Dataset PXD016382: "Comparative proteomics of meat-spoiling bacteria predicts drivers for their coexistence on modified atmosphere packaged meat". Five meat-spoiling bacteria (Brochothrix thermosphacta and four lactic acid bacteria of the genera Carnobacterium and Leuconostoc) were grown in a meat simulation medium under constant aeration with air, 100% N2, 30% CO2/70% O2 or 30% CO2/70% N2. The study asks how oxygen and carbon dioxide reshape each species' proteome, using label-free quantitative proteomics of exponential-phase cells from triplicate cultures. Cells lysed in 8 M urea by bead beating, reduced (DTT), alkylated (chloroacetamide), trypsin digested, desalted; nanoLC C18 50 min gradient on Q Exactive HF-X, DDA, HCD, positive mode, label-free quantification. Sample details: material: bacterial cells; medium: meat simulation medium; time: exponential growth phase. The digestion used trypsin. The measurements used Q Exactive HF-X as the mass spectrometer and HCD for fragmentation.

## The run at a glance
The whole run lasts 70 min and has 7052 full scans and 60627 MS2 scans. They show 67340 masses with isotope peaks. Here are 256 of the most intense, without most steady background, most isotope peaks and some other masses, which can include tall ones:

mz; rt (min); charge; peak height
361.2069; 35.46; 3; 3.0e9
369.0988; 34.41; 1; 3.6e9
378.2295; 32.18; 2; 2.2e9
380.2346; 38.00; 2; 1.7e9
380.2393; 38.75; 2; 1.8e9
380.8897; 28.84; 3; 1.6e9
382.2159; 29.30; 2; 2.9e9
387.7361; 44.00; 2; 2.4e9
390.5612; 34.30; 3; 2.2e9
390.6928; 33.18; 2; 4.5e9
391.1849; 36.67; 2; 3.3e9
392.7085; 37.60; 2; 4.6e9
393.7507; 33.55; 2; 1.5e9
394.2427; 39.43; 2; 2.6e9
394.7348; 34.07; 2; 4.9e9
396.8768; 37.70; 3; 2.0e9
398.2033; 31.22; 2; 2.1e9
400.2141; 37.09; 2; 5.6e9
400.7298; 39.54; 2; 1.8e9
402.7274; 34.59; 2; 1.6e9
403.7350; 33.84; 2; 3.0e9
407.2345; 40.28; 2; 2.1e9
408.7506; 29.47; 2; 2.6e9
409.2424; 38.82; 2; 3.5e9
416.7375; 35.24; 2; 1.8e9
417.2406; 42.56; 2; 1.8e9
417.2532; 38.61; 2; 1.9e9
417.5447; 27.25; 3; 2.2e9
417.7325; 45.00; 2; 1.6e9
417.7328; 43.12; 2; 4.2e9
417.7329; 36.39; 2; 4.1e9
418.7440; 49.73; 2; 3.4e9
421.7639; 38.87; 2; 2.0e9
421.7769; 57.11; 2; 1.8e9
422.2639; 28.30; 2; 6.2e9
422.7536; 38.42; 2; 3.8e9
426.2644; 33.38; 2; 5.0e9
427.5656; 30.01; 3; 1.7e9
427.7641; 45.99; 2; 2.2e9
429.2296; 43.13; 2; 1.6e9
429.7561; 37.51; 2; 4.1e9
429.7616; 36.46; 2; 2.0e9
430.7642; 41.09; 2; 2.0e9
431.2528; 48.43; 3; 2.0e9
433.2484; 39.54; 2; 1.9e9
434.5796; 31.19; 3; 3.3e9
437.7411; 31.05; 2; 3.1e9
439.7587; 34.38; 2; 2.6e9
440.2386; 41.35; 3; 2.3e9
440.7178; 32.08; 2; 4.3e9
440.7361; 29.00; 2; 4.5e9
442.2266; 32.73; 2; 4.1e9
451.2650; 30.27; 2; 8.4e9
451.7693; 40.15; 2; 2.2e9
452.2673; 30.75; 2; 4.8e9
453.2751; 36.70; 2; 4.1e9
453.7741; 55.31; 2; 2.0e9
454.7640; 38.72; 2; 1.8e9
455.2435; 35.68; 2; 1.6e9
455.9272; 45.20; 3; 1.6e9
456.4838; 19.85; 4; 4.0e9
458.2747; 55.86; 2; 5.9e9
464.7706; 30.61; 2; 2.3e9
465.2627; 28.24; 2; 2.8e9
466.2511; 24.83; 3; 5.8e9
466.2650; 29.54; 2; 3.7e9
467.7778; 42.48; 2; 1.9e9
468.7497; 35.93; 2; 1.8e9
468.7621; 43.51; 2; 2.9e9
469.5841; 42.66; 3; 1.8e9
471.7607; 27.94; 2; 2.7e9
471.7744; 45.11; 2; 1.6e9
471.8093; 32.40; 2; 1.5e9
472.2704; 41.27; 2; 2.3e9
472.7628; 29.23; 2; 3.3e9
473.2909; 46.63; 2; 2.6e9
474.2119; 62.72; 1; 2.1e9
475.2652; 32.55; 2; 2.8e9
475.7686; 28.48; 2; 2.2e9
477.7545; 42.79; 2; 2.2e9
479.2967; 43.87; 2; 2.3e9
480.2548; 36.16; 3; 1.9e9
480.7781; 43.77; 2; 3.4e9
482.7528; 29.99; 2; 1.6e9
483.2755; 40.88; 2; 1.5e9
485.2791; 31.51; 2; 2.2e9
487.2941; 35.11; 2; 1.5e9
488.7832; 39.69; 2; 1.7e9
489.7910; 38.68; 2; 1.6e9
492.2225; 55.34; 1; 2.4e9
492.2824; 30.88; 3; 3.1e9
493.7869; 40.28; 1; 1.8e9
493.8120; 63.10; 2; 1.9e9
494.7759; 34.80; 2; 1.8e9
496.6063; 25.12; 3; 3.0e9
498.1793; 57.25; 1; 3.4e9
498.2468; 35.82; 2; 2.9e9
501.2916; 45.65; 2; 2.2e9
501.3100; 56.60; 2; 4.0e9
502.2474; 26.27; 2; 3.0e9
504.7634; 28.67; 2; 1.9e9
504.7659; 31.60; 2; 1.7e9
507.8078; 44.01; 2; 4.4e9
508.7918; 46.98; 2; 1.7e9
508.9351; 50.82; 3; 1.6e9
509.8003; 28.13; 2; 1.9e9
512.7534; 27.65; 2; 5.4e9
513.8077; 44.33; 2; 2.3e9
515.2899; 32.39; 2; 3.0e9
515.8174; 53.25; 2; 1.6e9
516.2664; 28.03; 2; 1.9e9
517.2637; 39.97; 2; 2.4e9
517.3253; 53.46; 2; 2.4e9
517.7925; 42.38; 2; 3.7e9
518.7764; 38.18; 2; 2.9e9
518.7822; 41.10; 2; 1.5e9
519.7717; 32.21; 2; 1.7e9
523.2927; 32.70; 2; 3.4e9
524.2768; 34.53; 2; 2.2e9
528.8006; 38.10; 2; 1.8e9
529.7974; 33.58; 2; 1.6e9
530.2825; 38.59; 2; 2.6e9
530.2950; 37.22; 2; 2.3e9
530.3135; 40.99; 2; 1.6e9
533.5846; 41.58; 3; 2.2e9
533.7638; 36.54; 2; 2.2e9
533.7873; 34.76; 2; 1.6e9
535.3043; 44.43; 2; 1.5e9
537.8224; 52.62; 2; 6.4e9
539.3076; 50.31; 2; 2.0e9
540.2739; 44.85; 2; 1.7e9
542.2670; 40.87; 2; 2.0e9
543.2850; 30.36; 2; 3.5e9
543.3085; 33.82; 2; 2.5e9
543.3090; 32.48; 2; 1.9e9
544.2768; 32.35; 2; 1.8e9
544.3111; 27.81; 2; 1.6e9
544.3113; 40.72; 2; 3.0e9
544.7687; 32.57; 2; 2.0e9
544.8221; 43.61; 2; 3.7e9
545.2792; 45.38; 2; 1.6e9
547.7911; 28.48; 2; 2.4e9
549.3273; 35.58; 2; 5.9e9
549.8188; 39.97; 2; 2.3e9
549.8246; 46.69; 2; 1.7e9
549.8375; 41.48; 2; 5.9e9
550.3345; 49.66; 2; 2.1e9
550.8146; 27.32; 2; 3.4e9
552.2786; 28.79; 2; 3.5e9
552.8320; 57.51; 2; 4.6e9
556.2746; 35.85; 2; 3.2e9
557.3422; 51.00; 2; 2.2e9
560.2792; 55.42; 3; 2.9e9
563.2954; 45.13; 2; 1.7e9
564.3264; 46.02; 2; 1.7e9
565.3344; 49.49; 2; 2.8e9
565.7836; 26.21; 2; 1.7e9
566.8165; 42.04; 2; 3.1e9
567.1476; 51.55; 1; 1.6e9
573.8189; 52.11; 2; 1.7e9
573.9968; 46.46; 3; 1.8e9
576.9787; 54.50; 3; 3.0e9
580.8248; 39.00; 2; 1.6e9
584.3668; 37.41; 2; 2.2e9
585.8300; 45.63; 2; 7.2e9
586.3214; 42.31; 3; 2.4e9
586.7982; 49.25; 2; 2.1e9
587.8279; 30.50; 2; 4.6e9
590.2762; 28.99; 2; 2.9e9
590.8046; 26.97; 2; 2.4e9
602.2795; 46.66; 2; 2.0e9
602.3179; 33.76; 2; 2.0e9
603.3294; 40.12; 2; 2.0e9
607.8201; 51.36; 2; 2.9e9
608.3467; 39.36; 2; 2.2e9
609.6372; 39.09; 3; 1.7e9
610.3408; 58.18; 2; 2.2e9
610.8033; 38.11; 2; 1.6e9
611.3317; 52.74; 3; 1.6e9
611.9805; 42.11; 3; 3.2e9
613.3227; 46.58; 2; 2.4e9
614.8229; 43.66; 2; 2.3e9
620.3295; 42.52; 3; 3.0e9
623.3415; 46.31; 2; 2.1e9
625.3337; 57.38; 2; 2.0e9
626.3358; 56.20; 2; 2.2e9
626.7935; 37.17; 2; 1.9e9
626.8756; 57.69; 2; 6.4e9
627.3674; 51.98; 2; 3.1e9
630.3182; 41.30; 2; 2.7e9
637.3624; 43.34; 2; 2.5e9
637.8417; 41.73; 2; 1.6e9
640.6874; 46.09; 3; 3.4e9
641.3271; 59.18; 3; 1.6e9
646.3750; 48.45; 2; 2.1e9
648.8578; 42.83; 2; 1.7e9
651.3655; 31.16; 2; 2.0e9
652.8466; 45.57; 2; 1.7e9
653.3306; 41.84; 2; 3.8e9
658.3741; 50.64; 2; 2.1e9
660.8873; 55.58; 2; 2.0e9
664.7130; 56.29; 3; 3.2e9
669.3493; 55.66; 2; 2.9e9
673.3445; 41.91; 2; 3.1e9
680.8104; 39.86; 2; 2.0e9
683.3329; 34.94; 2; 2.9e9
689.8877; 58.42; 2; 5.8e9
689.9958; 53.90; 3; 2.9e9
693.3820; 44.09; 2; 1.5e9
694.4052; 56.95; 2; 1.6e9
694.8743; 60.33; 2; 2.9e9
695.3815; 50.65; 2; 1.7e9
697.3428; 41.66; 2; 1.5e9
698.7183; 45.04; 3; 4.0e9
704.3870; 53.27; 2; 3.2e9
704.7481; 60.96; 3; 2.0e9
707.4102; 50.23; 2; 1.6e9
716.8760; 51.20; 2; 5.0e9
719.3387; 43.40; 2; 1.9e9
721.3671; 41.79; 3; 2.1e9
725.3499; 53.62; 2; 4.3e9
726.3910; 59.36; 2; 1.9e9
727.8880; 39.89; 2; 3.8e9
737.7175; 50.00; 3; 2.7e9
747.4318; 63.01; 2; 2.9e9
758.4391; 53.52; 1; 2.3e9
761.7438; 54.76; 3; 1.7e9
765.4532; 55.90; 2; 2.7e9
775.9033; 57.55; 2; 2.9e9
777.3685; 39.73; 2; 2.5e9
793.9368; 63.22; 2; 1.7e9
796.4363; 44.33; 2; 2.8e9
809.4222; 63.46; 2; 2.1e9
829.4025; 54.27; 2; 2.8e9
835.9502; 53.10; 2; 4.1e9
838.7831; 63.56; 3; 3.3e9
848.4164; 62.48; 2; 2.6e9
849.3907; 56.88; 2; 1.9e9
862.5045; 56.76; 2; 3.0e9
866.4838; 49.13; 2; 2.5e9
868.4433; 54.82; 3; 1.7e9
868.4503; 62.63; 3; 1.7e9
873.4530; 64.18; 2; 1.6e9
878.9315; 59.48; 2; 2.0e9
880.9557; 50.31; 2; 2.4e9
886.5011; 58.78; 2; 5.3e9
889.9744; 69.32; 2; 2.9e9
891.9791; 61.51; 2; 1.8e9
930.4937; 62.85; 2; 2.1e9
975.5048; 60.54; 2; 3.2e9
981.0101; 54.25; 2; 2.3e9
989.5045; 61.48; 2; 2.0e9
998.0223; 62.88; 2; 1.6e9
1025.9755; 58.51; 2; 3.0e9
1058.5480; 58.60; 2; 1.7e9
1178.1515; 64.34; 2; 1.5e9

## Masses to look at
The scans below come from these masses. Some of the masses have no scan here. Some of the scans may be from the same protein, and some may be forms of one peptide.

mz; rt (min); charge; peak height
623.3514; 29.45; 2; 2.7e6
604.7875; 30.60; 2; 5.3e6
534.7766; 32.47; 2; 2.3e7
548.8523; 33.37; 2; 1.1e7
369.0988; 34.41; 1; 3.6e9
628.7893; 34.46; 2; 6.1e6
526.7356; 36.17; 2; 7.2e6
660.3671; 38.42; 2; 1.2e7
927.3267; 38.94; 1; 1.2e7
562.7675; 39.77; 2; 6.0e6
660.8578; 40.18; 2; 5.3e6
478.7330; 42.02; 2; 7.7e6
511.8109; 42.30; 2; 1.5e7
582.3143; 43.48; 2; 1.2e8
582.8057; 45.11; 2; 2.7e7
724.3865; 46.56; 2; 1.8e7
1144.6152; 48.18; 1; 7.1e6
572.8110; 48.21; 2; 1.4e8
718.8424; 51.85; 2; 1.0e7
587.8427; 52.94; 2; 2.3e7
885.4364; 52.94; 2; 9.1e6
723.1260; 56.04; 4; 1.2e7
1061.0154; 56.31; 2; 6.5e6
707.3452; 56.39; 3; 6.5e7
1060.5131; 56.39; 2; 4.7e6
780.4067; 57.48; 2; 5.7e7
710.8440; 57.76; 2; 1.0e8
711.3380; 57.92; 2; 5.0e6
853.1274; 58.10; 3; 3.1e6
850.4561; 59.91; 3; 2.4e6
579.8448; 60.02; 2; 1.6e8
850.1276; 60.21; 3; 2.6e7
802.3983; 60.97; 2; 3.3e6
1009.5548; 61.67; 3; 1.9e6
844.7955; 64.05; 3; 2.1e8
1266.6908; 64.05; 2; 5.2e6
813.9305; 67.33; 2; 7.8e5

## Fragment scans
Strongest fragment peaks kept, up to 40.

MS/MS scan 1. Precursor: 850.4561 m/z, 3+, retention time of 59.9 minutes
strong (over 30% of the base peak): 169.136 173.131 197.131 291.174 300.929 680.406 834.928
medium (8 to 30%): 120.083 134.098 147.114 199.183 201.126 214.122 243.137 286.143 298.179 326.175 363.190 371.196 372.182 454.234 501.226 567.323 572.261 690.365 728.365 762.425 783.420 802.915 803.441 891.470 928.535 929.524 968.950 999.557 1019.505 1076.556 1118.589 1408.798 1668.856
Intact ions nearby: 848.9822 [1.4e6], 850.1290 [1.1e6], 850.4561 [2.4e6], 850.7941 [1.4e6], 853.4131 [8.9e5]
Match: SLPVEQLLPGIVM(ox)AENIHDISEK picked at isotope +1 (leaning, 75%); else SLPVEQ(deam)LLPGIVM(ox)AENIHDISEK (doubtful, 5%); else SLPVEQLLP(ox)GIVMAENIHDISEK picked at isotope +1 (doubtful, 5%)
Source protein: ArgE/DapE family deacylase (KII88_01210, A0AB35FXL8)
Peak identities for the leading candidate:
y1 +K: 147.114
y3 +SE: 363.190
y6 +HDI: 728.365
y15: 1668.856
y15++: 834.928
y16++ +L: 891.470
y19++ +EQL: 1076.556
y21+++ +PV: 783.420
b2 +SL: 201.126
b3 +P: 298.179
a2: 173.131
int. PVE: 326.175
int. EQL: 371.196
int. PVEQ: 454.234
int. PVEQL: 567.323
int. PVEQLL: 680.406

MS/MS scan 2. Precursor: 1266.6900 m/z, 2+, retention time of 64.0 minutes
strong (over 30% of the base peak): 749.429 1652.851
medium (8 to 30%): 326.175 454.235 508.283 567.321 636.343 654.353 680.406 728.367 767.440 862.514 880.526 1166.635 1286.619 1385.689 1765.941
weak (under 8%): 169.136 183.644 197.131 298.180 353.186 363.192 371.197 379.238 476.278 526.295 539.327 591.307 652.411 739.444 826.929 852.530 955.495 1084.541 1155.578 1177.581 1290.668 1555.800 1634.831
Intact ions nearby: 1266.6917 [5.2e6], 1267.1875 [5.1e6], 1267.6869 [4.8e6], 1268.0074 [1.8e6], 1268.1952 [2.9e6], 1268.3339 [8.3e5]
Match: SLPVEQLLPGIVMAENIHDISEK (confident, 99%)
Source protein: ArgE/DapE family deacylase (KII88_01210, A0AB35FXL8)
Peak identities:
y3 +SEK: 363.192
y4 +I: 476.278
y5 +D: 591.307
y6 +H: 728.367
y8 +NI: 955.495
y9 +E: 1084.541
y10 +A: 1155.578
y11 +M: 1286.619
y12 +V: 1385.689
y14 +GI: 1555.800
y15 +P: 1652.851
y15++: 826.929
y16 +L: 1765.941
y21++: 1166.635
b3 +SLP: 298.180
b5 +VE: 526.295
b6 +Q: 654.353
b7 +L: 767.440
b8 +L: 880.526
y15-H2O: 1634.831
b4-H2O: 379.238
b5-H2O: 508.283
b6-H2O: 636.343
b7-H2O: 749.429
b8-H2O: 862.514
a7: 739.444
a8: 852.530
int. PV-CO: 169.136
int. PV: 197.131
int. PVE: 326.175
int. EQL-H2O: 353.186
int. EQL: 371.197
int. PVEQ: 454.235
int. PVEQL: 567.321
int. PVEQLL: 680.406

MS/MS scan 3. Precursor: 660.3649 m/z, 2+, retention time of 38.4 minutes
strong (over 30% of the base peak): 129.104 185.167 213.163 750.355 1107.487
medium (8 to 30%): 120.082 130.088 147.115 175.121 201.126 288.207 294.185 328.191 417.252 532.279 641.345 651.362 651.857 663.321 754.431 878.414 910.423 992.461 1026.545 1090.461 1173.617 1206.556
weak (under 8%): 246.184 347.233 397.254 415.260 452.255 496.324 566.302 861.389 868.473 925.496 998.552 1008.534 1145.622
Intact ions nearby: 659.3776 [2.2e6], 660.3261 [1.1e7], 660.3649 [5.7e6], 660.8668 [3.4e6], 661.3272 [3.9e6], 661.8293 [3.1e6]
Match: RNEQLLNGTFK (confident, 99%)
Source protein: ArgE/DapE family deacylase (KII88_01210, A0AB35FXL8)
Peak identities:
y1 +K: 147.115
y2 +F: 294.185
y4 +GT: 452.255
y5 +N: 566.302
b5: 641.345
b6 +L: 754.431
b7 +N: 868.473
b8 +G: 925.496
b9 +T: 1026.545
b10 +F: 1173.617
y1-H2O: 129.104
y1-NH3: 130.088
b9-H2O: 1008.534
a9: 998.552
a10: 1145.622
precursor-H2O++: 651.362
precursor-NH3++: 651.857
imm F: 120.082
Probable co-eluting peptide: IVDNQSMDELR, 2+, precursor 660.32. Ions: y1 175.121, b2 213.163, y2 288.207, b3 328.191, y3 417.252, y4 532.279, y5 663.321, y6 750.355, y7 878.414, y8 992.461, y9 1107.487, y10 1206.556

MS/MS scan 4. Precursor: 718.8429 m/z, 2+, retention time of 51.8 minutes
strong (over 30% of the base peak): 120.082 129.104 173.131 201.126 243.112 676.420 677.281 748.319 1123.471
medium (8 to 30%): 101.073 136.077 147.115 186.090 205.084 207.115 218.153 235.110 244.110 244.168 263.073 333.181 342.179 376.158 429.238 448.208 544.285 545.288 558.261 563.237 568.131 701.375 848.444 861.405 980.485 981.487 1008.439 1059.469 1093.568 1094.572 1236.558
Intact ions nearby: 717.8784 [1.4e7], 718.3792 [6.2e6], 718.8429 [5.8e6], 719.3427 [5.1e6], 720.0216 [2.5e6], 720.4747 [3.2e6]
Match: SLLDM(ox)LANDDKGE (confident, 99%)
Source protein: ATP-binding cassette domain-containing protein (KII88_05010, A0AB35FYW3)
Peak identities:
y2 +GE: 205.084
y3 +K: 333.181
y4 +D: 448.208
y5 +D: 563.237
y6 +N: 677.281
y7 +A: 748.319
y8 +L: 861.405
y9 +M(ox): 1008.439
y10 +D: 1123.471
y11 +L: 1236.558
b2 +SL: 201.126
b4 +LD: 429.238
y10-CH4SO: 1059.469
b5-H2O: 558.261
a2: 173.131
int. AN: 186.090
int. DM(ox): 263.073
int. LDM(ox): 376.158

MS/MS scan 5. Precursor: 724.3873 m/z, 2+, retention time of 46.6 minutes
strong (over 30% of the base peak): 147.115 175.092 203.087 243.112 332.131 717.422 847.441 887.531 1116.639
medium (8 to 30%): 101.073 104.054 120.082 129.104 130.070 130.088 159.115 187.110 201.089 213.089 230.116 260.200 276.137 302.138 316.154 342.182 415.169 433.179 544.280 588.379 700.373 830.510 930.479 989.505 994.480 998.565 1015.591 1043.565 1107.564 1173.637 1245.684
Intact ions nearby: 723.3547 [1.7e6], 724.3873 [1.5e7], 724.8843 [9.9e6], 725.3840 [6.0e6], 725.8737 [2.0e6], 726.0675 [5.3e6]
Match: MAETQGLENTLIK (confident, 99%)
Source protein: VOC family protein (KII88_04790, A0AB35FZ78)
Peak identities:
y1 +K: 147.115
y2 +I: 260.200
y5 +NTL: 588.379
y6 +E: 717.422
y7 +L: 830.510
y8 +G: 887.531
y9 +Q: 1015.591
y10 +T: 1116.639
y11 +E: 1245.684
b2 +MA: 203.087
b3 +E: 332.131
b4 +T: 433.179
y1-H2O: 129.104
y1-NH3: 130.088
y9-NH3: 998.565
b4-H2O: 415.169
a2: 175.092
int. AE: 201.089
int. TQ: 230.116
int. AET: 302.138
imm Q: 101.073
imm M: 104.054
Probable co-eluting peptide: GGQVLM(ox)FGVGGPDAK, 2+, precursor 724.87. Ions: b3 243.112, b4 342.182, y6 544.280, y8 700.373, y9 847.441, y10 994.480, y11 1107.564

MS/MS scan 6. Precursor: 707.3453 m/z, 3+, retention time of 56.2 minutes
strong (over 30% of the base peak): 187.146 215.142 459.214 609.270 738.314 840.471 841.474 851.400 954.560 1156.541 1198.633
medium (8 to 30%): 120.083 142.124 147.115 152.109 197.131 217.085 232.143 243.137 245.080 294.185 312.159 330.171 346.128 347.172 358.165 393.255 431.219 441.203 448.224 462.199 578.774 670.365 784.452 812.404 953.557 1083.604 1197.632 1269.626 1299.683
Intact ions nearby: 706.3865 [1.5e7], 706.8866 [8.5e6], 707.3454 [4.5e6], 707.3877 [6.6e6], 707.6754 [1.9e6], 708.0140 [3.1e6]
Match: LFDEHGITNEIIEFDDGR (fairly confident, 90%)
Source protein: ArgE/DapE family deacylase (KII88_01210, A0AB35FXL8)
Peak identities:
y2 +GR: 232.143
y3 +D: 347.172
y4 +D: 462.199
y5 +F: 609.270
y6 +E: 738.314
y7 +I: 851.400
b7: 812.404
b10 +TNE: 1156.541
b10++: 578.774
b11 +I: 1269.626
b8-H2O++: 448.224
imm F: 120.083
Probable co-eluting peptide: LTDELGINYVFK, 2+, precursor 706.39. Ions: y1 147.115, b2 215.142, y2 294.185, b3 330.171, y3 393.255, b4 459.214, y5 670.365, y7 840.471, y8 953.557, y10 1197.632

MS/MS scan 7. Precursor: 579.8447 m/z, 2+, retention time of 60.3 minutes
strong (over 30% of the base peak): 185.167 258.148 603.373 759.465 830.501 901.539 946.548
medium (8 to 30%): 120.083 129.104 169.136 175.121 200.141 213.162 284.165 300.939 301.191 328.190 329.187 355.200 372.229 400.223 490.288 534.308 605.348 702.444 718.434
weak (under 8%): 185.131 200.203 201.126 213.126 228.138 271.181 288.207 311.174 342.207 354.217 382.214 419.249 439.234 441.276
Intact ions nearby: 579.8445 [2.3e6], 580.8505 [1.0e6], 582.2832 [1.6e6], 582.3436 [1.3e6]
Match: SGLAAGVLAMIR (confident, 99%)
Source protein: ArgE/DapE family deacylase (KII88_01210, A0AB35FXL8)
Peak identities:
y1 +R: 175.121
y2 +I: 288.207
y3 +M: 419.249
y4 +A: 490.288
y5 +L: 603.373
y6 +V: 702.444
y7 +G: 759.465
y8 +A: 830.501
y9 +A: 901.539
b3 +SGL: 258.148
b4 +A: 329.187
b5 +A: 400.223
y2-NH3: 271.181
b4-H2O: 311.174
b5-H2O: 382.214
b6-H2O: 439.234
a4: 301.191
a5: 372.229
int. LA: 185.131
int. VL-CO: 185.167
int. VL: 213.162
int. AGV: 228.138

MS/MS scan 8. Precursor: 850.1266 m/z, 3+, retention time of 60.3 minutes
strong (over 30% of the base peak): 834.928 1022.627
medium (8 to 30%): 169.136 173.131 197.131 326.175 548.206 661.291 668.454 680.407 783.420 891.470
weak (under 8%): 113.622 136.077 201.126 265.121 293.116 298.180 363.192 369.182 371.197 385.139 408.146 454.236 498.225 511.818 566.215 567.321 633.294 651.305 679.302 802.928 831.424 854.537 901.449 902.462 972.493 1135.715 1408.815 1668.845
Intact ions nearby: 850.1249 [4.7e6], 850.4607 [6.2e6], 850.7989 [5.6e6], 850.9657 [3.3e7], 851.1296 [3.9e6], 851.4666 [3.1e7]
Compared with scan 2, the neutral mass is about 15.99 Da heavier. Shared peaks include that scan's b3 and y3. Moved by the same mass, divided by the ion's charge: that scan's y15 to 1668.845, y15++ to 834.928.
Match: SLPVEQLLPGIVM(ox)AENIHDISEK (tentative, 60%)
Source protein: ArgE/DapE family deacylase (KII88_01210, A0AB35FXL8), if the peptide is right
Peak identities:
y3 +SEK: 363.192
y15: 1668.845
y15++: 834.928
y16++ +L: 891.470
y21+++: 783.420
b2 +SL: 201.126
b3 +P: 298.180
y15-CH4SO++: 802.928
a2: 173.131
Probable co-eluting peptide: YEDGTIPAWPVIIAR, 2+, precursor 850.97. Ions: b2 293.116, b3 408.146, b5 566.215, y6 668.454, b6 679.302, y7 854.537, y9 1022.627, y10 1135.715, y13 1408.815

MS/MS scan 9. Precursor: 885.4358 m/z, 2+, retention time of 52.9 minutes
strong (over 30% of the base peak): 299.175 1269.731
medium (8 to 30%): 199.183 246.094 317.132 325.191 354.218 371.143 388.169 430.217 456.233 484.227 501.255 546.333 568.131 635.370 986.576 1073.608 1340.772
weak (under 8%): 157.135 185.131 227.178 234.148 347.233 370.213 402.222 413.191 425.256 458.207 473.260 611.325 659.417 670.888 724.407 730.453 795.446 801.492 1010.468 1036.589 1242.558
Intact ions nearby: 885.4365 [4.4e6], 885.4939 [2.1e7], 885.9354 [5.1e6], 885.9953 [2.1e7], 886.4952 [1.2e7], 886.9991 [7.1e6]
Match: IIETATMTEFFSHDK (tentative, 60%)
Source protein: ATP-binding cassette domain-containing protein (KII88_05010, A0AB35FYW3), if the peptide is right
Peak identities:
y8: 1010.468
y10 +TM: 1242.558
b2 +II: 227.178
a2: 199.183

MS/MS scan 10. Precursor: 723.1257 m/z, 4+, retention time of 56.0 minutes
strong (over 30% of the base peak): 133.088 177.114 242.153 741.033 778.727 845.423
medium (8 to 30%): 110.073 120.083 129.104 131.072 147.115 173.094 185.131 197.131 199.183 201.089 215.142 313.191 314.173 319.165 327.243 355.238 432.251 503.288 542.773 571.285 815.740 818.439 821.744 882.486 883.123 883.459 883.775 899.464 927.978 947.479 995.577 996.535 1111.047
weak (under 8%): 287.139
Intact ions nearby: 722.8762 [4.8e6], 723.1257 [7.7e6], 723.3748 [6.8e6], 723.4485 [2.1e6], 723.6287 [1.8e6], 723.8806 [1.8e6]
Match: AGLIAEIGN(deam)GHGPILAFDGHEDTVALGDK picked at isotope +1 (fairly confident, 90%)
Source protein: ArgE/DapE family deacylase (KII88_01210, A0AB35FXL8)
Peak identities:
y1 +K: 147.115
y3 +GD: 319.165
y4 +L: 432.251
y5 +A: 503.288
y8 +DTV: 818.439
y9 +E: 947.479
y10++ +H: 542.773
y11++ +G: 571.285
y17++: 899.464
y18++ +G: 927.978
y22++: 1111.047
y22+++: 741.033
y23+++ +I: 778.727
y24+++ +E: 821.744
y25+++ +A: 845.423
y26+++ +I: 883.123
b3 +AGL: 242.153
b4 +I: 355.238
y1-H2O: 129.104
a4: 327.243
int. AE-CO: 173.094
int. IA: 185.131
int. AE: 201.089
int. IAE: 314.173
imm H: 110.073
imm F: 120.083
y26+++ isotope: 883.459

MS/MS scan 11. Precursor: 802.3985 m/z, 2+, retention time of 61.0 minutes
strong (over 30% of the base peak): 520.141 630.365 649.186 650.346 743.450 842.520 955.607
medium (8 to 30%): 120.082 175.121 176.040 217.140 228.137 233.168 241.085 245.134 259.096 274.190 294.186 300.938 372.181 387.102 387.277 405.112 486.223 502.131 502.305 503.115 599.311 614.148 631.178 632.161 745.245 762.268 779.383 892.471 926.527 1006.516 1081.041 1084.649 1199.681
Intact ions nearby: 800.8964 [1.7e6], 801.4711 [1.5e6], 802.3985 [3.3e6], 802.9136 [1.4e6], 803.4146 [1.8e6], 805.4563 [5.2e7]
Match: (fo)-M(ox)DNDELVLQDLVR (leaning, 80%)
Source protein: ArgE/DapE family deacylase (KII88_01210, A0AB35FXL8), if the peptide is right
Peak identities:
y1 +R: 175.121
y2 +V: 274.190
y3 +L: 387.277
y4 +D: 502.305
y5 +Q: 630.365
y6 +L: 743.450
y7 +V: 842.520
y8 +L: 955.607
y9 +E: 1084.649
y10 +D: 1199.681
b1 +(fo)-M(ox): 176.040
b3 +DN: 405.112
b4 +D: 520.141
b5 +E: 649.186
b6 +L: 762.268
b3-H2O: 387.102
b4-H2O: 502.131
b4-NH3: 503.115
b5-H2O: 631.178
b5-NH3: 632.161
b6-NH3: 745.245

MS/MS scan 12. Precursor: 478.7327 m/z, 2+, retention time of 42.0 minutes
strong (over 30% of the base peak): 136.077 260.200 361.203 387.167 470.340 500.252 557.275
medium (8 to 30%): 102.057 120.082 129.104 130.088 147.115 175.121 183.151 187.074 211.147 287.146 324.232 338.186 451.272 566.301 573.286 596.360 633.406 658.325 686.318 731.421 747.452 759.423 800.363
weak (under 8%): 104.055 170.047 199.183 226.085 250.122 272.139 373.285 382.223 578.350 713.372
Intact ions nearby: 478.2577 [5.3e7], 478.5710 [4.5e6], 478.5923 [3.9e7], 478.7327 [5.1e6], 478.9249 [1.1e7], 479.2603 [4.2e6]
Match: ENFDLYR (confident, 99%)
Source protein: GGDEF domain-containing protein (C122C_1661, A0ABM9V7M5)
Peak identities:
y1 +R: 175.121
y2 +Y: 338.186
y3 +L: 451.272
y4 +D: 566.301
y5 +F: 713.372
b2-H2O: 226.085
a1: 102.057
imm F: 120.082
imm Y: 136.077
Probable co-eluting peptide: RDDLGENYPIIK, 3+, precursor 478.26. Ions: y1 147.115, y2 260.200, b2 272.139, y3 373.285, b3 387.167, y4 470.340, b4 500.252, b5 557.275, y5 633.406, b6 686.318, y6 747.452, b7 800.363

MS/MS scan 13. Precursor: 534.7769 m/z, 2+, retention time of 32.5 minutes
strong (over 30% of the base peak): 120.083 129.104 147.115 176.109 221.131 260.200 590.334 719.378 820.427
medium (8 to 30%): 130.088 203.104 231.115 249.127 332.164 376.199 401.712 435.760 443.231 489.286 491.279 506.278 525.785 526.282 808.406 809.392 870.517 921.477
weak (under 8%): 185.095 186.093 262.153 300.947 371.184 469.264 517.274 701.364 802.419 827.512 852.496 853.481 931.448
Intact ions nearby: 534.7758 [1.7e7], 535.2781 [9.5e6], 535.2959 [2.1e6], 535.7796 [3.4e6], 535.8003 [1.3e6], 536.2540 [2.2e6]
Match: FTTETINSR (confident, 99%)
Source protein: AI-2E family transporter (KII88_08505, A0AB35G1J3)
Peak identities:
y2 +SR: 262.153
y3 +N: 376.199
y4 +I: 489.286
y5 +T: 590.334
y6 +E: 719.378
y7 +T: 820.427
y8 +T: 921.477
b2 +FT: 249.127
y6-H2O: 701.364
y7-H2O: 802.419
y7-H2O++: 401.712
b2-H2O: 231.115
b3-H2O: 332.164
a2: 221.131
int. TT-H2O: 185.095
int. TT: 203.104
imm F: 120.083

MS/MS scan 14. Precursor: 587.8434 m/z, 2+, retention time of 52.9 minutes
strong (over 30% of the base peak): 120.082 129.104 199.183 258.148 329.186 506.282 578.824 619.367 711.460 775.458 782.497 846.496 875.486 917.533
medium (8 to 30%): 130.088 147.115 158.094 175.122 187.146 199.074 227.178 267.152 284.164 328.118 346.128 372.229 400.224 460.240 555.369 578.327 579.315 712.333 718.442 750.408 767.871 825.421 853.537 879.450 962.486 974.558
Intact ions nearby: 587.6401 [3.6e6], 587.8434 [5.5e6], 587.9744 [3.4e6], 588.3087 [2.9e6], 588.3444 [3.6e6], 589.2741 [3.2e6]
Compared with scan 7, the neutral mass is about 16.00 Da heavier. Recurring here: that scan's b3, b4, b5 and y1. Moved by the same mass: scan 7's y4 to 506.282, y5 to 619.367, y6 to 718.442, y7 to 775.458, y8 to 846.496.
Match: SGLAAGVLAM(ox)IR (confident, 99%)
Source protein: ArgE/DapE family deacylase (KII88_01210, A0AB35FXL8)
Peak identities:
y1 +R: 175.122
y4 +AM(ox)I: 506.282
y5 +L: 619.367
y6 +V: 718.442
y7 +G: 775.458
y8 +A: 846.496
y9 +A: 917.533
b3 +SGL: 258.148
b4 +A: 329.186
b5 +A: 400.224
y1-NH3: 158.094
y5-CH4SO: 555.369
y7-CH4SO: 711.460
y8-CH4SO: 782.497
y9-CH4SO: 853.537
a5: 372.229

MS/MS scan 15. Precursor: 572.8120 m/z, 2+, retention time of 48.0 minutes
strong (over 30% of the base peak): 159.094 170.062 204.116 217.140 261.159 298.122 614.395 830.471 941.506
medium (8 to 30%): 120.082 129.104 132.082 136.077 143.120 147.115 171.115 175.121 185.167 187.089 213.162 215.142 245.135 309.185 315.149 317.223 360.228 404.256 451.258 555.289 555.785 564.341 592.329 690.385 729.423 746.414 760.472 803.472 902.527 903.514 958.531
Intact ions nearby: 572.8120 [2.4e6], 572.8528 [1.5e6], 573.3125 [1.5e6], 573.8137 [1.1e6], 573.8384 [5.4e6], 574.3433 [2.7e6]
Match: WQTDPLSGIK (confident, 99%)
Source protein: ArgE/DapE family deacylase (KII88_01210, A0AB35FXL8)
Peak identities:
y1 +K: 147.115
y3 +GI: 317.223
y4 +S: 404.256
y6 +PL: 614.395
y7 +D: 729.423
y8 +T: 830.471
y9 +Q: 958.531
b2 +WQ: 315.149
y1-H2O: 129.104
y9-NH3: 941.506
b2-NH3: 298.122
int. GI-CO: 143.120
int. GI: 171.115
imm W: 159.094

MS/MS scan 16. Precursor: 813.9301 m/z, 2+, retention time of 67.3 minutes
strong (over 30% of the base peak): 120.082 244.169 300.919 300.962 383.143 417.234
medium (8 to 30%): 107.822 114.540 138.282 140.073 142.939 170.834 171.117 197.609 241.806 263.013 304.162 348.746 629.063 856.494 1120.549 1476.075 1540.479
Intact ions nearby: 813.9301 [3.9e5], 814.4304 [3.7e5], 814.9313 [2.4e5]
Match: none found

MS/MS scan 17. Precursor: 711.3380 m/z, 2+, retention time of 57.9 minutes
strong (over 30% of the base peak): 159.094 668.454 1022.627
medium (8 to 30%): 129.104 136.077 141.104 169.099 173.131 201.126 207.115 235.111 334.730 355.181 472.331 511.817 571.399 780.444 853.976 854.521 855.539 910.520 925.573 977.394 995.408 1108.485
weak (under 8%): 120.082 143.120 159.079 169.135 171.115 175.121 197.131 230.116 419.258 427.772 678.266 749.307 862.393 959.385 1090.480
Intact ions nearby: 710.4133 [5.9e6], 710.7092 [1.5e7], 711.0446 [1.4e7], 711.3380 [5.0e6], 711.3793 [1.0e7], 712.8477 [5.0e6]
Match: SLLDMLAN(deam)DDKGE (tentative, 60%)
Source protein: ATP-binding cassette domain-containing protein (KII88_05010, A0AB35FYW3), if the peptide is right
Peak identities:
y6: 678.266
y7 +A: 749.307
y8 +L: 862.393
b2 +SL: 201.126
a2: 173.131

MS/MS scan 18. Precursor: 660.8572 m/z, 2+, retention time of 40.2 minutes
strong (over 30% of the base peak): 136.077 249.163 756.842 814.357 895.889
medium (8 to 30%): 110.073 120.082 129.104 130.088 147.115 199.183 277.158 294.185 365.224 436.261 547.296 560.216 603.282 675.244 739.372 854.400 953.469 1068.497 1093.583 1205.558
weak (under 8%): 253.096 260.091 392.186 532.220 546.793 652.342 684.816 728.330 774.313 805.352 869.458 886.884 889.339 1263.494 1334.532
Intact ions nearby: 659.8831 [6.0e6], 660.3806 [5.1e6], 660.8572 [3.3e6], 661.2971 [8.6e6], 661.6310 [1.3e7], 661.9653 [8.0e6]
Match: RNEQLLN(deam)GTFK (tentative, 40%); else RN(deam)EQLLNGTFK (doubtful, 10%)
The doubt is over which residue is modified.
Source protein: ArgE/DapE family deacylase (KII88_01210, A0AB35FXL8), if the peptide is right
Peak identities for the leading candidate:
y1 +K: 147.115
y2 +F: 294.185
b7: 869.458
y1-H2O: 129.104
y1-NH3: 130.088
y2-NH3: 277.158
precursor-NH3++: 652.342
imm F: 120.082

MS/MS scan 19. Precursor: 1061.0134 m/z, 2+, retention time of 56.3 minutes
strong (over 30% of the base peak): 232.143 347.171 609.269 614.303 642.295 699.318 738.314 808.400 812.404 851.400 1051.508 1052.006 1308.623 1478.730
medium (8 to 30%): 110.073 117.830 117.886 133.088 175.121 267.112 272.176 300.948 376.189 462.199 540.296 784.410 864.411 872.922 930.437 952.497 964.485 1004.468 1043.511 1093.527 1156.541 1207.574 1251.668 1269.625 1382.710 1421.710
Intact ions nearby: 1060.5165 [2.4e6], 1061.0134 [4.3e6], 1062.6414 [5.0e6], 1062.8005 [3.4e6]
Match: LFDEHGITNEIIEFDDGR picked at isotope +1 (confident, 99%)
Source protein: ArgE/DapE family deacylase (KII88_01210, A0AB35FXL8)
Peak identities:
y1 +R: 175.121
y2 +G: 232.143
y3 +D: 347.171
y4 +D: 462.199
y5 +F: 609.269
y6 +E: 738.314
y7 +I: 851.400
y8 +I: 964.485
y9 +E: 1093.527
y10 +N: 1207.574
y11 +T: 1308.623
y12 +I: 1421.710
y13 +G: 1478.730
y14++ +H: 808.400
y15++ +E: 872.922
y16++ +D: 930.437
b3 +LFD: 376.189
b5 +EH: 642.295
b6 +G: 699.318
b7 +I: 812.404
b10 +TNE: 1156.541
b11 +I: 1269.625
b12 +I: 1382.710
y15-NH3++: 864.411
a5: 614.303
a7: 784.410
precursor-H2O++: 1051.508
precursor-NH3++: 1052.006
int. EH: 267.112
imm H: 110.073

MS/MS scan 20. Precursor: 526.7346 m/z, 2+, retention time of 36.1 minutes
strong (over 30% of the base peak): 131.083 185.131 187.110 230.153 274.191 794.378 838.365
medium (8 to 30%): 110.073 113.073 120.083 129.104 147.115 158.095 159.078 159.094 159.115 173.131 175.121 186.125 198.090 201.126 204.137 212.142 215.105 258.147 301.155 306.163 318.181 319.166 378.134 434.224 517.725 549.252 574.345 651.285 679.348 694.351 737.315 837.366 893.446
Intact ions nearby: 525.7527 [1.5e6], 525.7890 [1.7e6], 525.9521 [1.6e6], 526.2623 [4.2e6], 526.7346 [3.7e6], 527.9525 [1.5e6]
Match: DVTGMDAGMR (confident, 99%)
Source protein: Bax inhibitor-1/YccA family protein (KIJ07_04210, A0ABS7V2M1)
Peak identities:
y1 +R: 175.121
y2 +M: 306.163
y4 +AG: 434.224
y5 +D: 549.252
y7 +GM: 737.315
y8 +T: 838.365
b2 +DV: 215.105
y1-NH3: 158.095
a2: 187.110
precursor-H2O++: 517.725
int. VTG: 258.147

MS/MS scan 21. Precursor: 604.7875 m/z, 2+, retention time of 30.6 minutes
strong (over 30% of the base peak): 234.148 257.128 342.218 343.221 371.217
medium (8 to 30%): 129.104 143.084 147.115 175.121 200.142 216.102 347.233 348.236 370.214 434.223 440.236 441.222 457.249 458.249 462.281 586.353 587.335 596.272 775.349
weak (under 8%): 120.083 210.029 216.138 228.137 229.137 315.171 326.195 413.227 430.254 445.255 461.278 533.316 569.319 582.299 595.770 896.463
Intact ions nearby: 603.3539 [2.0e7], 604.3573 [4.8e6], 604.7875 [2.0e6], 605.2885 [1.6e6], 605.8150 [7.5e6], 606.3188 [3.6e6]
Match: RDVTGMDAGMR (tentative, 60%)
Source protein: Bax inhibitor-1/YccA family protein (KIJ07_04210, A0ABS7V2M1), if the peptide is right
Peak identities:
y1 +R: 175.121
y4 +AGM: 434.223
b7: 775.349
precursor-H2O++: 595.770
precursor-NH3++: 596.272

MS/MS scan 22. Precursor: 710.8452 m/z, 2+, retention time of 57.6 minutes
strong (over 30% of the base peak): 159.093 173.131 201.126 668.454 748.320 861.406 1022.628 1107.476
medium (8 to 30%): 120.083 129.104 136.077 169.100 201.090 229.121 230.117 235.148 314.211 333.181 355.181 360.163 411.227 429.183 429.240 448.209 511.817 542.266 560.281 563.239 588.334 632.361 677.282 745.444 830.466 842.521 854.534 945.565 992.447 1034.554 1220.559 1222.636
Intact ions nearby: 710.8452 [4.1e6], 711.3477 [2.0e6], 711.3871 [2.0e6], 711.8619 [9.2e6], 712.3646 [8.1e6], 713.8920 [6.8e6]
Relative to scan 4, this peptide measures about 16.00 Da lighter. Recurring here: scan 4's b2, b4, y3, y4, y5, y6, y7 and y8. Shifted by that mass: scan 4's y9 to 992.447, y10 to 1107.476, y11 to 1220.559.
Match: SLLDMLANDDKGE (confident, 99%)
Source protein: ATP-binding cassette domain-containing protein (KII88_05010, A0AB35FYW3)
Peak identities:
y3 +KGE: 333.181
y4 +D: 448.209
y5 +D: 563.239
y6 +N: 677.282
y7 +A: 748.320
y8 +L: 861.406
y9 +M: 992.447
y10 +D: 1107.476
y11 +L: 1220.559
b2 +SL: 201.126
b3 +L: 314.211
b4 +D: 429.240
b5 +M: 560.281
b4-H2O: 411.227
b5-H2O: 542.266
a2: 173.131
int. LD: 229.121
int. LDM: 360.163

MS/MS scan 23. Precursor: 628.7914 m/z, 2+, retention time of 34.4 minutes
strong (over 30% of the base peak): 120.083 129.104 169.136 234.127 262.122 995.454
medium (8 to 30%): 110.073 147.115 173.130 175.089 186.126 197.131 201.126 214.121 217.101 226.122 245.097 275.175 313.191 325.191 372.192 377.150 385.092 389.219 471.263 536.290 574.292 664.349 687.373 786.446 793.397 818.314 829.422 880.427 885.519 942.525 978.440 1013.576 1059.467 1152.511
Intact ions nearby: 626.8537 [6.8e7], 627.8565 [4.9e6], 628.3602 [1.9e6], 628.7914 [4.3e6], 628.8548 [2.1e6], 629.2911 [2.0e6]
Match: NFDSEQFNQK (confident, 99%)
Source protein: GGDEF domain-containing protein (C122C_1661, A0ABM9V7M5)
Peak identities:
y1 +K: 147.115
y2 +Q: 275.175
y3 +N: 389.219
y4 +F: 536.290
y5 +Q: 664.349
y6 +E: 793.397
y7 +S: 880.427
y8 +D: 995.454
b2 +NF: 262.122
b3 +D: 377.150
y1-H2O: 129.104
y3-NH3: 372.192
b2-NH3: 245.097
a2: 234.127
imm F: 120.083

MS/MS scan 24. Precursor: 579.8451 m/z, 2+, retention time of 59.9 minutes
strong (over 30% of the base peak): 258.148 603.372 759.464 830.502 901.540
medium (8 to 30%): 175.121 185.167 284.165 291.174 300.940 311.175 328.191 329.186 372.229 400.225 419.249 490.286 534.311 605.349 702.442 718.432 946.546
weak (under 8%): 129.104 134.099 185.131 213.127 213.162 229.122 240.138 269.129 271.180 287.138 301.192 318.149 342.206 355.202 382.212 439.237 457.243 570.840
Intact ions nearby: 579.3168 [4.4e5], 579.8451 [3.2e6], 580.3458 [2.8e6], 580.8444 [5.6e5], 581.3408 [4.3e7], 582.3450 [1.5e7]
The same precursor as scan 7 and at about the same time. Shared peaks include that scan's y1, y3, y4, y5, y6, y7, y8 and y9.
Match: SGLAAGVLAMIR (confident, 99%)
Source protein: ArgE/DapE family deacylase (KII88_01210, A0AB35FXL8)
Peak identities:
y1 +R: 175.121
y3 +MI: 419.249
y4 +A: 490.286
y5 +L: 603.372
y6 +V: 702.442
y7 +G: 759.464
y8 +A: 830.502
y9 +A: 901.540
b3 +SGL: 258.148
b4 +A: 329.186
b5 +A: 400.225
b6 +G: 457.243
y2-NH3: 271.180
b3-H2O: 240.138
b4-H2O: 311.175
b5-H2O: 382.212
b6-H2O: 439.237
a4: 301.192
a5: 372.229
precursor-H2O++: 570.840
int. LA: 185.131
int. VL-CO: 185.167
int. VL: 213.162

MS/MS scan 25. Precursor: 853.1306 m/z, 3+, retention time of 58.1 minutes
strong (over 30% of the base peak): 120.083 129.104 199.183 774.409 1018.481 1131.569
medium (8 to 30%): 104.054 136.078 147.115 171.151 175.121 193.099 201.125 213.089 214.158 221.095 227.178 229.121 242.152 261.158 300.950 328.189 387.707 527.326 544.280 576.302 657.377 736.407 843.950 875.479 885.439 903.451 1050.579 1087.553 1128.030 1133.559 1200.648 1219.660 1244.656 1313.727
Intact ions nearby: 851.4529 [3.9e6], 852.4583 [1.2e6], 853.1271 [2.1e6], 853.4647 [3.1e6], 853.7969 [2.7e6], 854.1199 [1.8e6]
Match: LKDAVFSNPDILLLDEPTSNLDK (confident, 98%)
Source protein: ABC-F family ATP-binding cassette domain-containing protein (KII88_04840, A0AB35FYU4)
Peak identities:
y1 +K: 147.115
y5: 576.302
y7 +PT: 774.409
y7++: 387.707
y8 +E: 903.451
y9 +D: 1018.481
y10 +L: 1131.569
y11 +L: 1244.656
b5: 527.326
b8 +FSN: 875.479
b10 +PD: 1087.553
b10++: 544.280
b11 +I: 1200.648
b12 +L: 1313.727
b12++: 657.377
y1-H2O: 129.104
y8-H2O: 885.439
int. IL-CO: 199.183
int. DI-CO: 201.125
int. PD: 213.089
int. IL: 227.178
int. DI: 229.121
imm F: 120.083

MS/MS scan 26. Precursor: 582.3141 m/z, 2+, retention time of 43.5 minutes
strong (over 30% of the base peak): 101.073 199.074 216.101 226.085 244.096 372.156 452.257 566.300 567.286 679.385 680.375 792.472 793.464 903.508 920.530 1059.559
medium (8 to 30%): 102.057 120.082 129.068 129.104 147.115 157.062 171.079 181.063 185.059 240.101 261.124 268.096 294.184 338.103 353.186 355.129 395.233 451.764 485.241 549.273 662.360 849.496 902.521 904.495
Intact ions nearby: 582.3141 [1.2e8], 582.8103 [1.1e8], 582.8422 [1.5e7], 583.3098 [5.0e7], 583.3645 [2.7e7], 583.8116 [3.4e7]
Relative to scan 3, the neutral mass is about 156.10 Da lighter. Recurring here: that scan's y1, y2, y4 and y5. Shifted by that mass: scan 3's b5 to 485.241 (b4 here).
Match: NEQLLNGTFK (confident, 99%)
Source protein: ArgE/DapE family deacylase (KII88_01210, A0AB35FXL8)
Peak identities:
y1 +K: 147.115
y2 +F: 294.184
y3 +T: 395.233
y4 +G: 452.257
y5 +N: 566.300
y6 +L: 679.385
y7 +L: 792.472
y8 +Q: 920.530
b2 +NE: 244.096
b3 +Q: 372.156
b4 +L: 485.241
y1-H2O: 129.104
y5-NH3: 549.273
y6-NH3: 662.360
y8-H2O: 902.521
y8-NH3: 903.508
y8-H2O++: 451.764
b2-H2O: 226.085
b3-NH3: 355.129
a2: 216.101
imm Q: 101.073
imm E: 102.057
imm F: 120.082

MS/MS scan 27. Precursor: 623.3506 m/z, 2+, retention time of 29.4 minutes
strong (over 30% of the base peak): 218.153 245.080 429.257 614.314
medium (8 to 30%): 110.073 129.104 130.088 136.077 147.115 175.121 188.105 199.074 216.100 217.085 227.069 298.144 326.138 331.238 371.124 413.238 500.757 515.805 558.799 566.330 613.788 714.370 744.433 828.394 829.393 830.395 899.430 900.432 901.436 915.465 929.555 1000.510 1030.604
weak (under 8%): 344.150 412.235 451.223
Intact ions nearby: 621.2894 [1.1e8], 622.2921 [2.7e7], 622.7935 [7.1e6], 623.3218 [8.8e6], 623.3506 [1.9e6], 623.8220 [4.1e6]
Match: NTTGKNEVAIAK (confident, 99%)
Source protein: ArgE/DapE family deacylase (KII88_01210, A0AB35FXL8)
Peak identities:
y1 +K: 147.115
y2 +A: 218.153
y3 +I: 331.238
y7: 744.433
y9 +GK: 929.555
y10 +T: 1030.604
y10++: 515.805
y11++ +T: 566.330
b2 +NT: 216.100
b9: 915.465
y1-H2O: 129.104
y1-NH3: 130.088
b2-NH3: 199.074
a2: 188.105

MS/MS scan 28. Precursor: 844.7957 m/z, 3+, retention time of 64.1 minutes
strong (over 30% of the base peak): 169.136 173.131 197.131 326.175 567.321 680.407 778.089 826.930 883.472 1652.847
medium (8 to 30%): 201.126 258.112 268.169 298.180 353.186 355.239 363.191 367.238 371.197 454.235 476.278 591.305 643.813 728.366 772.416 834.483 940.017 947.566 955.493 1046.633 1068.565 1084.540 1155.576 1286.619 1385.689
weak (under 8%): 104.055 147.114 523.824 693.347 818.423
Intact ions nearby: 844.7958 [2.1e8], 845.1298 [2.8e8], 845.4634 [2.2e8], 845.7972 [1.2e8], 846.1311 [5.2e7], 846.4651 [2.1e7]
Same neutral mass as scan 2, at another charge and at about the same time. Recurring here: that scan's y6, y8, y9, y10, y11, y12, y15 and y15++.
Match: SLPVEQLLPGIVMAENIHDISEK (confident, 99%)
Source protein: ArgE/DapE family deacylase (KII88_01210, A0AB35FXL8)
Peak identities:
y1 +K: 147.114
y3 +SE: 363.191
y4 +I: 476.278
y5 +D: 591.305
y6 +H: 728.366
y8 +NI: 955.493
y9 +E: 1084.540
y10 +A: 1155.576
y11 +M: 1286.619
y11++: 643.813
y12 +V: 1385.689
y12++: 693.347
y15 +PGI: 1652.847
y15++: 826.930
y16++ +L: 883.472
y17++ +L: 940.017
y19++ +EQ: 1068.565
y21+++ +PV: 778.089
b2 +SL: 201.126
b3 +P: 298.180
y15-NH3++: 818.423
a2: 173.131
int. PV-CO: 169.136
int. PV: 197.131
int. EQ: 258.112
int. LPG: 268.169
int. PVE: 326.175
int. EQL-H2O: 353.186
int. QLL: 355.239
int. PGIV: 367.238
int. EQL: 371.197
int. PVEQ: 454.235
int. PVEQL: 567.321
int. PVEQLL: 680.407
imm M: 104.055

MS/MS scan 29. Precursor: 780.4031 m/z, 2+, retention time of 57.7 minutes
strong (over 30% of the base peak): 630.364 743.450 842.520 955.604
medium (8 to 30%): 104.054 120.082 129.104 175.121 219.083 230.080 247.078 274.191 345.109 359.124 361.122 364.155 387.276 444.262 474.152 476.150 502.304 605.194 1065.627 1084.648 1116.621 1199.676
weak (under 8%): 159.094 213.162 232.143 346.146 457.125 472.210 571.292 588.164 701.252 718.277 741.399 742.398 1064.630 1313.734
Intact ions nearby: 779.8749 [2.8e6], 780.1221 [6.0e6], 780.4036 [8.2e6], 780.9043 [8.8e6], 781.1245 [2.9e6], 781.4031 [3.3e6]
Match: MDNDELVLQDLVR (confident, 99%)
Source protein: ArgE/DapE family deacylase (KII88_01210, A0AB35FXL8)
Peak identities:
y1 +R: 175.121
y2 +V: 274.191
y3 +L: 387.276
y4 +D: 502.304
y5 +Q: 630.364
y6 +L: 743.450
y7 +V: 842.520
y8 +L: 955.604
y9 +E: 1084.648
y10 +D: 1199.676
b2 +MD: 247.078
b3 +N: 361.122
b4 +D: 476.150
b5 +E: 605.194
b6 +L: 718.277
b5-NH3: 588.164
b6-NH3: 701.252
a2: 219.083
int. LV: 213.162
int. DN: 230.080
int. DND: 345.109
int. NDE: 359.124
int. NDEL: 472.210
int. DNDE: 474.152
imm M: 104.054

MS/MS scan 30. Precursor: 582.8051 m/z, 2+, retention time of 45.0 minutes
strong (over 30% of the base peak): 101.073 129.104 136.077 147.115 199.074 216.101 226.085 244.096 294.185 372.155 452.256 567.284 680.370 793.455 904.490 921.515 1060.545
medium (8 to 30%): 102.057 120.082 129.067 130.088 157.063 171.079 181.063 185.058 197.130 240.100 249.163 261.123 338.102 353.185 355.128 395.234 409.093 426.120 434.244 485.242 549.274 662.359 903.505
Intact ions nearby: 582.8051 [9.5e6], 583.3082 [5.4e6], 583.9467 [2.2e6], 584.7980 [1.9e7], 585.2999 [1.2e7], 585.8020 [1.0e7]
Against scan 26, this peptide measures about 0.98 Da heavier. Recurring here: that scan's b2, b3, b4, y1, y2, y3 and y4. Moved by the same mass: that scan's y5 to 567.284, y6 to 680.370, y7 to 793.455, y8 to 921.515.
Match: NEQLLN(deam)GTFK (confident, 99%)
Source protein: ArgE/DapE family deacylase (KII88_01210, A0AB35FXL8)
Peak identities:
y1 +K: 147.115
y2 +F: 294.185
y3 +T: 395.234
y4 +G: 452.256
y5 +N(deam): 567.284
y6 +L: 680.370
y7 +L: 793.455
y8 +Q: 921.515
b2 +NE: 244.096
b3 +Q: 372.155
b4 +L: 485.242
y1-H2O: 129.104
y1-NH3: 130.088
y4-H2O: 434.244
y5-H2O: 549.274
y6-H2O: 662.359
y8-H2O: 903.505
y8-NH3: 904.490
b2-H2O: 226.085
b3-NH3: 355.128
a2: 216.101
imm Q: 101.073
imm E: 102.057
imm F: 120.082

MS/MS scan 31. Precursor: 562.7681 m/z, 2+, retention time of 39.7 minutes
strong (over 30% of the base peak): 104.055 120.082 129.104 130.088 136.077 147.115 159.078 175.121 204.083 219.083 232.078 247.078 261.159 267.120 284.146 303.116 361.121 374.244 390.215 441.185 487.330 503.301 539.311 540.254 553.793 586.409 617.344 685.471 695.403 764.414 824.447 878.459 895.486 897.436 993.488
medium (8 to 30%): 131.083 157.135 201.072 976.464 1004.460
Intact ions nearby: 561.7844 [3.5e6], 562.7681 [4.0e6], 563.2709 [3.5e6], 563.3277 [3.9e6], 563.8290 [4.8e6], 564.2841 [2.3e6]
Match: MDNFNINTR (confident, 99%)
Source protein: Bax inhibitor-1/YccA family protein (KIJ07_04210, A0ABS7V2M1)
Peak identities:
y1 +R: 175.121
y3 +NT: 390.215
y4 +I: 503.301
y5 +N: 617.344
y6 +F: 764.414
y7 +N: 878.459
y8 +D: 993.488
b2 +MD: 247.078
b3 +N: 361.121
y8-NH3: 976.464
a2: 219.083
imm M: 104.055
imm F: 120.082

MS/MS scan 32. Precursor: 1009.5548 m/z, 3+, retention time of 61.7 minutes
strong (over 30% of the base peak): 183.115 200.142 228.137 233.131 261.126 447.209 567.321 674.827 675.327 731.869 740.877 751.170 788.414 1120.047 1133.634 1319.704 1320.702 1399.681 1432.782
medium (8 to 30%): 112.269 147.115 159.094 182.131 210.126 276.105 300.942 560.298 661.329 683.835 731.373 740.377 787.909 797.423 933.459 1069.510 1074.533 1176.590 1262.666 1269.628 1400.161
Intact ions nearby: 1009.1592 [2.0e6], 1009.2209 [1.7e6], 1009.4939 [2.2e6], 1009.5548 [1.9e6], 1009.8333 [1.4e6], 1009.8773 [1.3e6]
Match: QM(ox)VEAGLANHIDALLIGEPSGIQLDYIK picked at isotope +2 (fairly confident, 90%)
Source protein: ArgE/DapE family deacylase (KII88_01210, A0AB35FXL8)
Peak identities:
y1 +K: 147.115
y10: 1133.634
y10++: 567.321
y11 +E: 1262.666
y12 +G: 1319.704
y13 +I: 1432.782
b2 +QM(ox): 276.105
b13++: 683.835
b14++ +L: 740.377
b13-H2O++: 674.827
b13-NH3++: 675.327
b14-H2O++: 731.373
b14-NH3++: 731.869
b15-H2O++: 787.909
b15-NH3++: 788.414
b14++ isotope: 740.877
y12 isotope: 1320.702

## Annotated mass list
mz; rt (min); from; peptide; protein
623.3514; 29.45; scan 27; NTTGKNEVAIAK; ArgE/DapE family deacylase (A0AB35FXL8)
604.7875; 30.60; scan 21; RDVTGMDAGMR (uncertain); Bax inhibitor-1/YccA family protein (A0ABS7V2M1), if the peptide is right
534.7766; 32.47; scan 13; FTTETINSR; AI-2E family transporter (A0AB35G1J3)
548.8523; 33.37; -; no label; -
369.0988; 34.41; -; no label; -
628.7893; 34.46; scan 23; NFDSEQFNQK; GGDEF domain-containing protein (A0ABM9V7M5)
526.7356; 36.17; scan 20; DVTGMDAGMR; Bax inhibitor-1/YccA family protein (A0ABS7V2M1)
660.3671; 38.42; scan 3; RNEQLLNGTFK; ArgE/DapE family deacylase (A0AB35FXL8)
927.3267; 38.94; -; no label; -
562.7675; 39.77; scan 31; MDNFNINTR; Bax inhibitor-1/YccA family protein (A0ABS7V2M1)
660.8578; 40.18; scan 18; RNEQLLN(deam)GTFK (only a guess); ArgE/DapE family deacylase (A0AB35FXL8), if the peptide is right
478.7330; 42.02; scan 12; ENFDLYR; GGDEF domain-containing protein (A0ABM9V7M5)
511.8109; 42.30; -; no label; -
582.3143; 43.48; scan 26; NEQLLNGTFK; ArgE/DapE family deacylase (A0AB35FXL8)
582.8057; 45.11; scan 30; NEQLLN(deam)GTFK; ArgE/DapE family deacylase (A0AB35FXL8)
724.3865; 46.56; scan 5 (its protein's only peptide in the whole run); MAETQGLENTLIK; VOC family protein (A0AB35FZ78) (rests on one peptide)
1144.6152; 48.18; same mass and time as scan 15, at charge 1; WQTDPLSGIK; ArgE/DapE family deacylase (A0AB35FXL8)
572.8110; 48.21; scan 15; WQTDPLSGIK; ArgE/DapE family deacylase (A0AB35FXL8)
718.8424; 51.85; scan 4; SLLDM(ox)LANDDKGE; ATP-binding cassette domain-containing protein (A0AB35FYW3)
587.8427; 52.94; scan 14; SGLAAGVLAM(ox)IR; ArgE/DapE family deacylase (A0AB35FXL8)
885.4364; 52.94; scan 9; IIETATMTEFFSHDK (uncertain); ATP-binding cassette domain-containing protein (A0AB35FYW3), if the peptide is right
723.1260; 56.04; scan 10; AGLIAEIGN(deam)GHGPILAFDGHEDTVALGDK picked at isotope +1; ArgE/DapE family deacylase (A0AB35FXL8)
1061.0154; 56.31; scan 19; LFDEHGITNEIIEFDDGR picked at isotope +1; ArgE/DapE family deacylase (A0AB35FXL8)
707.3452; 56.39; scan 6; LFDEHGITNEIIEFDDGR; ArgE/DapE family deacylase (A0AB35FXL8)
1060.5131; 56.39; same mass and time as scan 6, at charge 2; LFDEHGITNEIIEFDDGR; ArgE/DapE family deacylase (A0AB35FXL8)
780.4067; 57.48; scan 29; MDNDELVLQDLVR; ArgE/DapE family deacylase (A0AB35FXL8)
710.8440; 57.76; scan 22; SLLDMLANDDKGE; ATP-binding cassette domain-containing protein (A0AB35FYW3)
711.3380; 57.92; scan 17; SLLDMLAN(deam)DDKGE (uncertain); ATP-binding cassette domain-containing protein (A0AB35FYW3), if the peptide is right
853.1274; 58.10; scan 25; LKDAVFSNPDILLLDEPTSNLDK; ABC-F family ATP-binding cassette domain-containing protein (A0AB35FYU4)
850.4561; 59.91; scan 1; SLPVEQLLPGIVM(ox)AENIHDISEK picked at isotope +1 (modification uncertain); ArgE/DapE family deacylase (A0AB35FXL8)
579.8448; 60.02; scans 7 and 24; SGLAAGVLAMIR; ArgE/DapE family deacylase (A0AB35FXL8)
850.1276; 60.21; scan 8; SLPVEQLLPGIVM(ox)AENIHDISEK (uncertain); ArgE/DapE family deacylase (A0AB35FXL8), if the peptide is right
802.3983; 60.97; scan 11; (fo)-M(ox)DNDELVLQDLVR (uncertain); ArgE/DapE family deacylase (A0AB35FXL8), if the peptide is right
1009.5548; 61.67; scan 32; QM(ox)VEAGLANHIDALLIGEPSGIQLDYIK picked at isotope +2; ArgE/DapE family deacylase (A0AB35FXL8)
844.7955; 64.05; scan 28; SLPVEQLLPGIVMAENIHDISEK; ArgE/DapE family deacylase (A0AB35FXL8)
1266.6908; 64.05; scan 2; SLPVEQLLPGIVMAENIHDISEK; ArgE/DapE family deacylase (A0AB35FXL8)
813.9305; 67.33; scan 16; no label; -

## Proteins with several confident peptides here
- Scans 1, 2, 3, 6, 7, 10, 14, 15, 19, 24, 26, 27, 28, 29, 30 and 32: 10 peptides of ArgE/DapE family deacylase (KII88_01210, A0AB35FXL8). These scans cover residues 1-13, 15-26, 31-77, 80-89, 104-115, 118-128 and 144-194 of its 414 residues. Scans 8, 11 and 18 may belong here too.
- Scans 12 and 23: 2 peptides of GGDEF domain-containing protein (C122C_1661, A0ABM9V7M5). These scans cover residues 218-227 and 273-279 of its 363 residues.
- Scans 20 and 31: 2 peptides of Bax inhibitor-1/YccA family protein (KIJ07_04210, A0ABS7V2M1). These scans cover residues 1-9 and 11-20 of its 239 residues. Scan 21 may belong here too.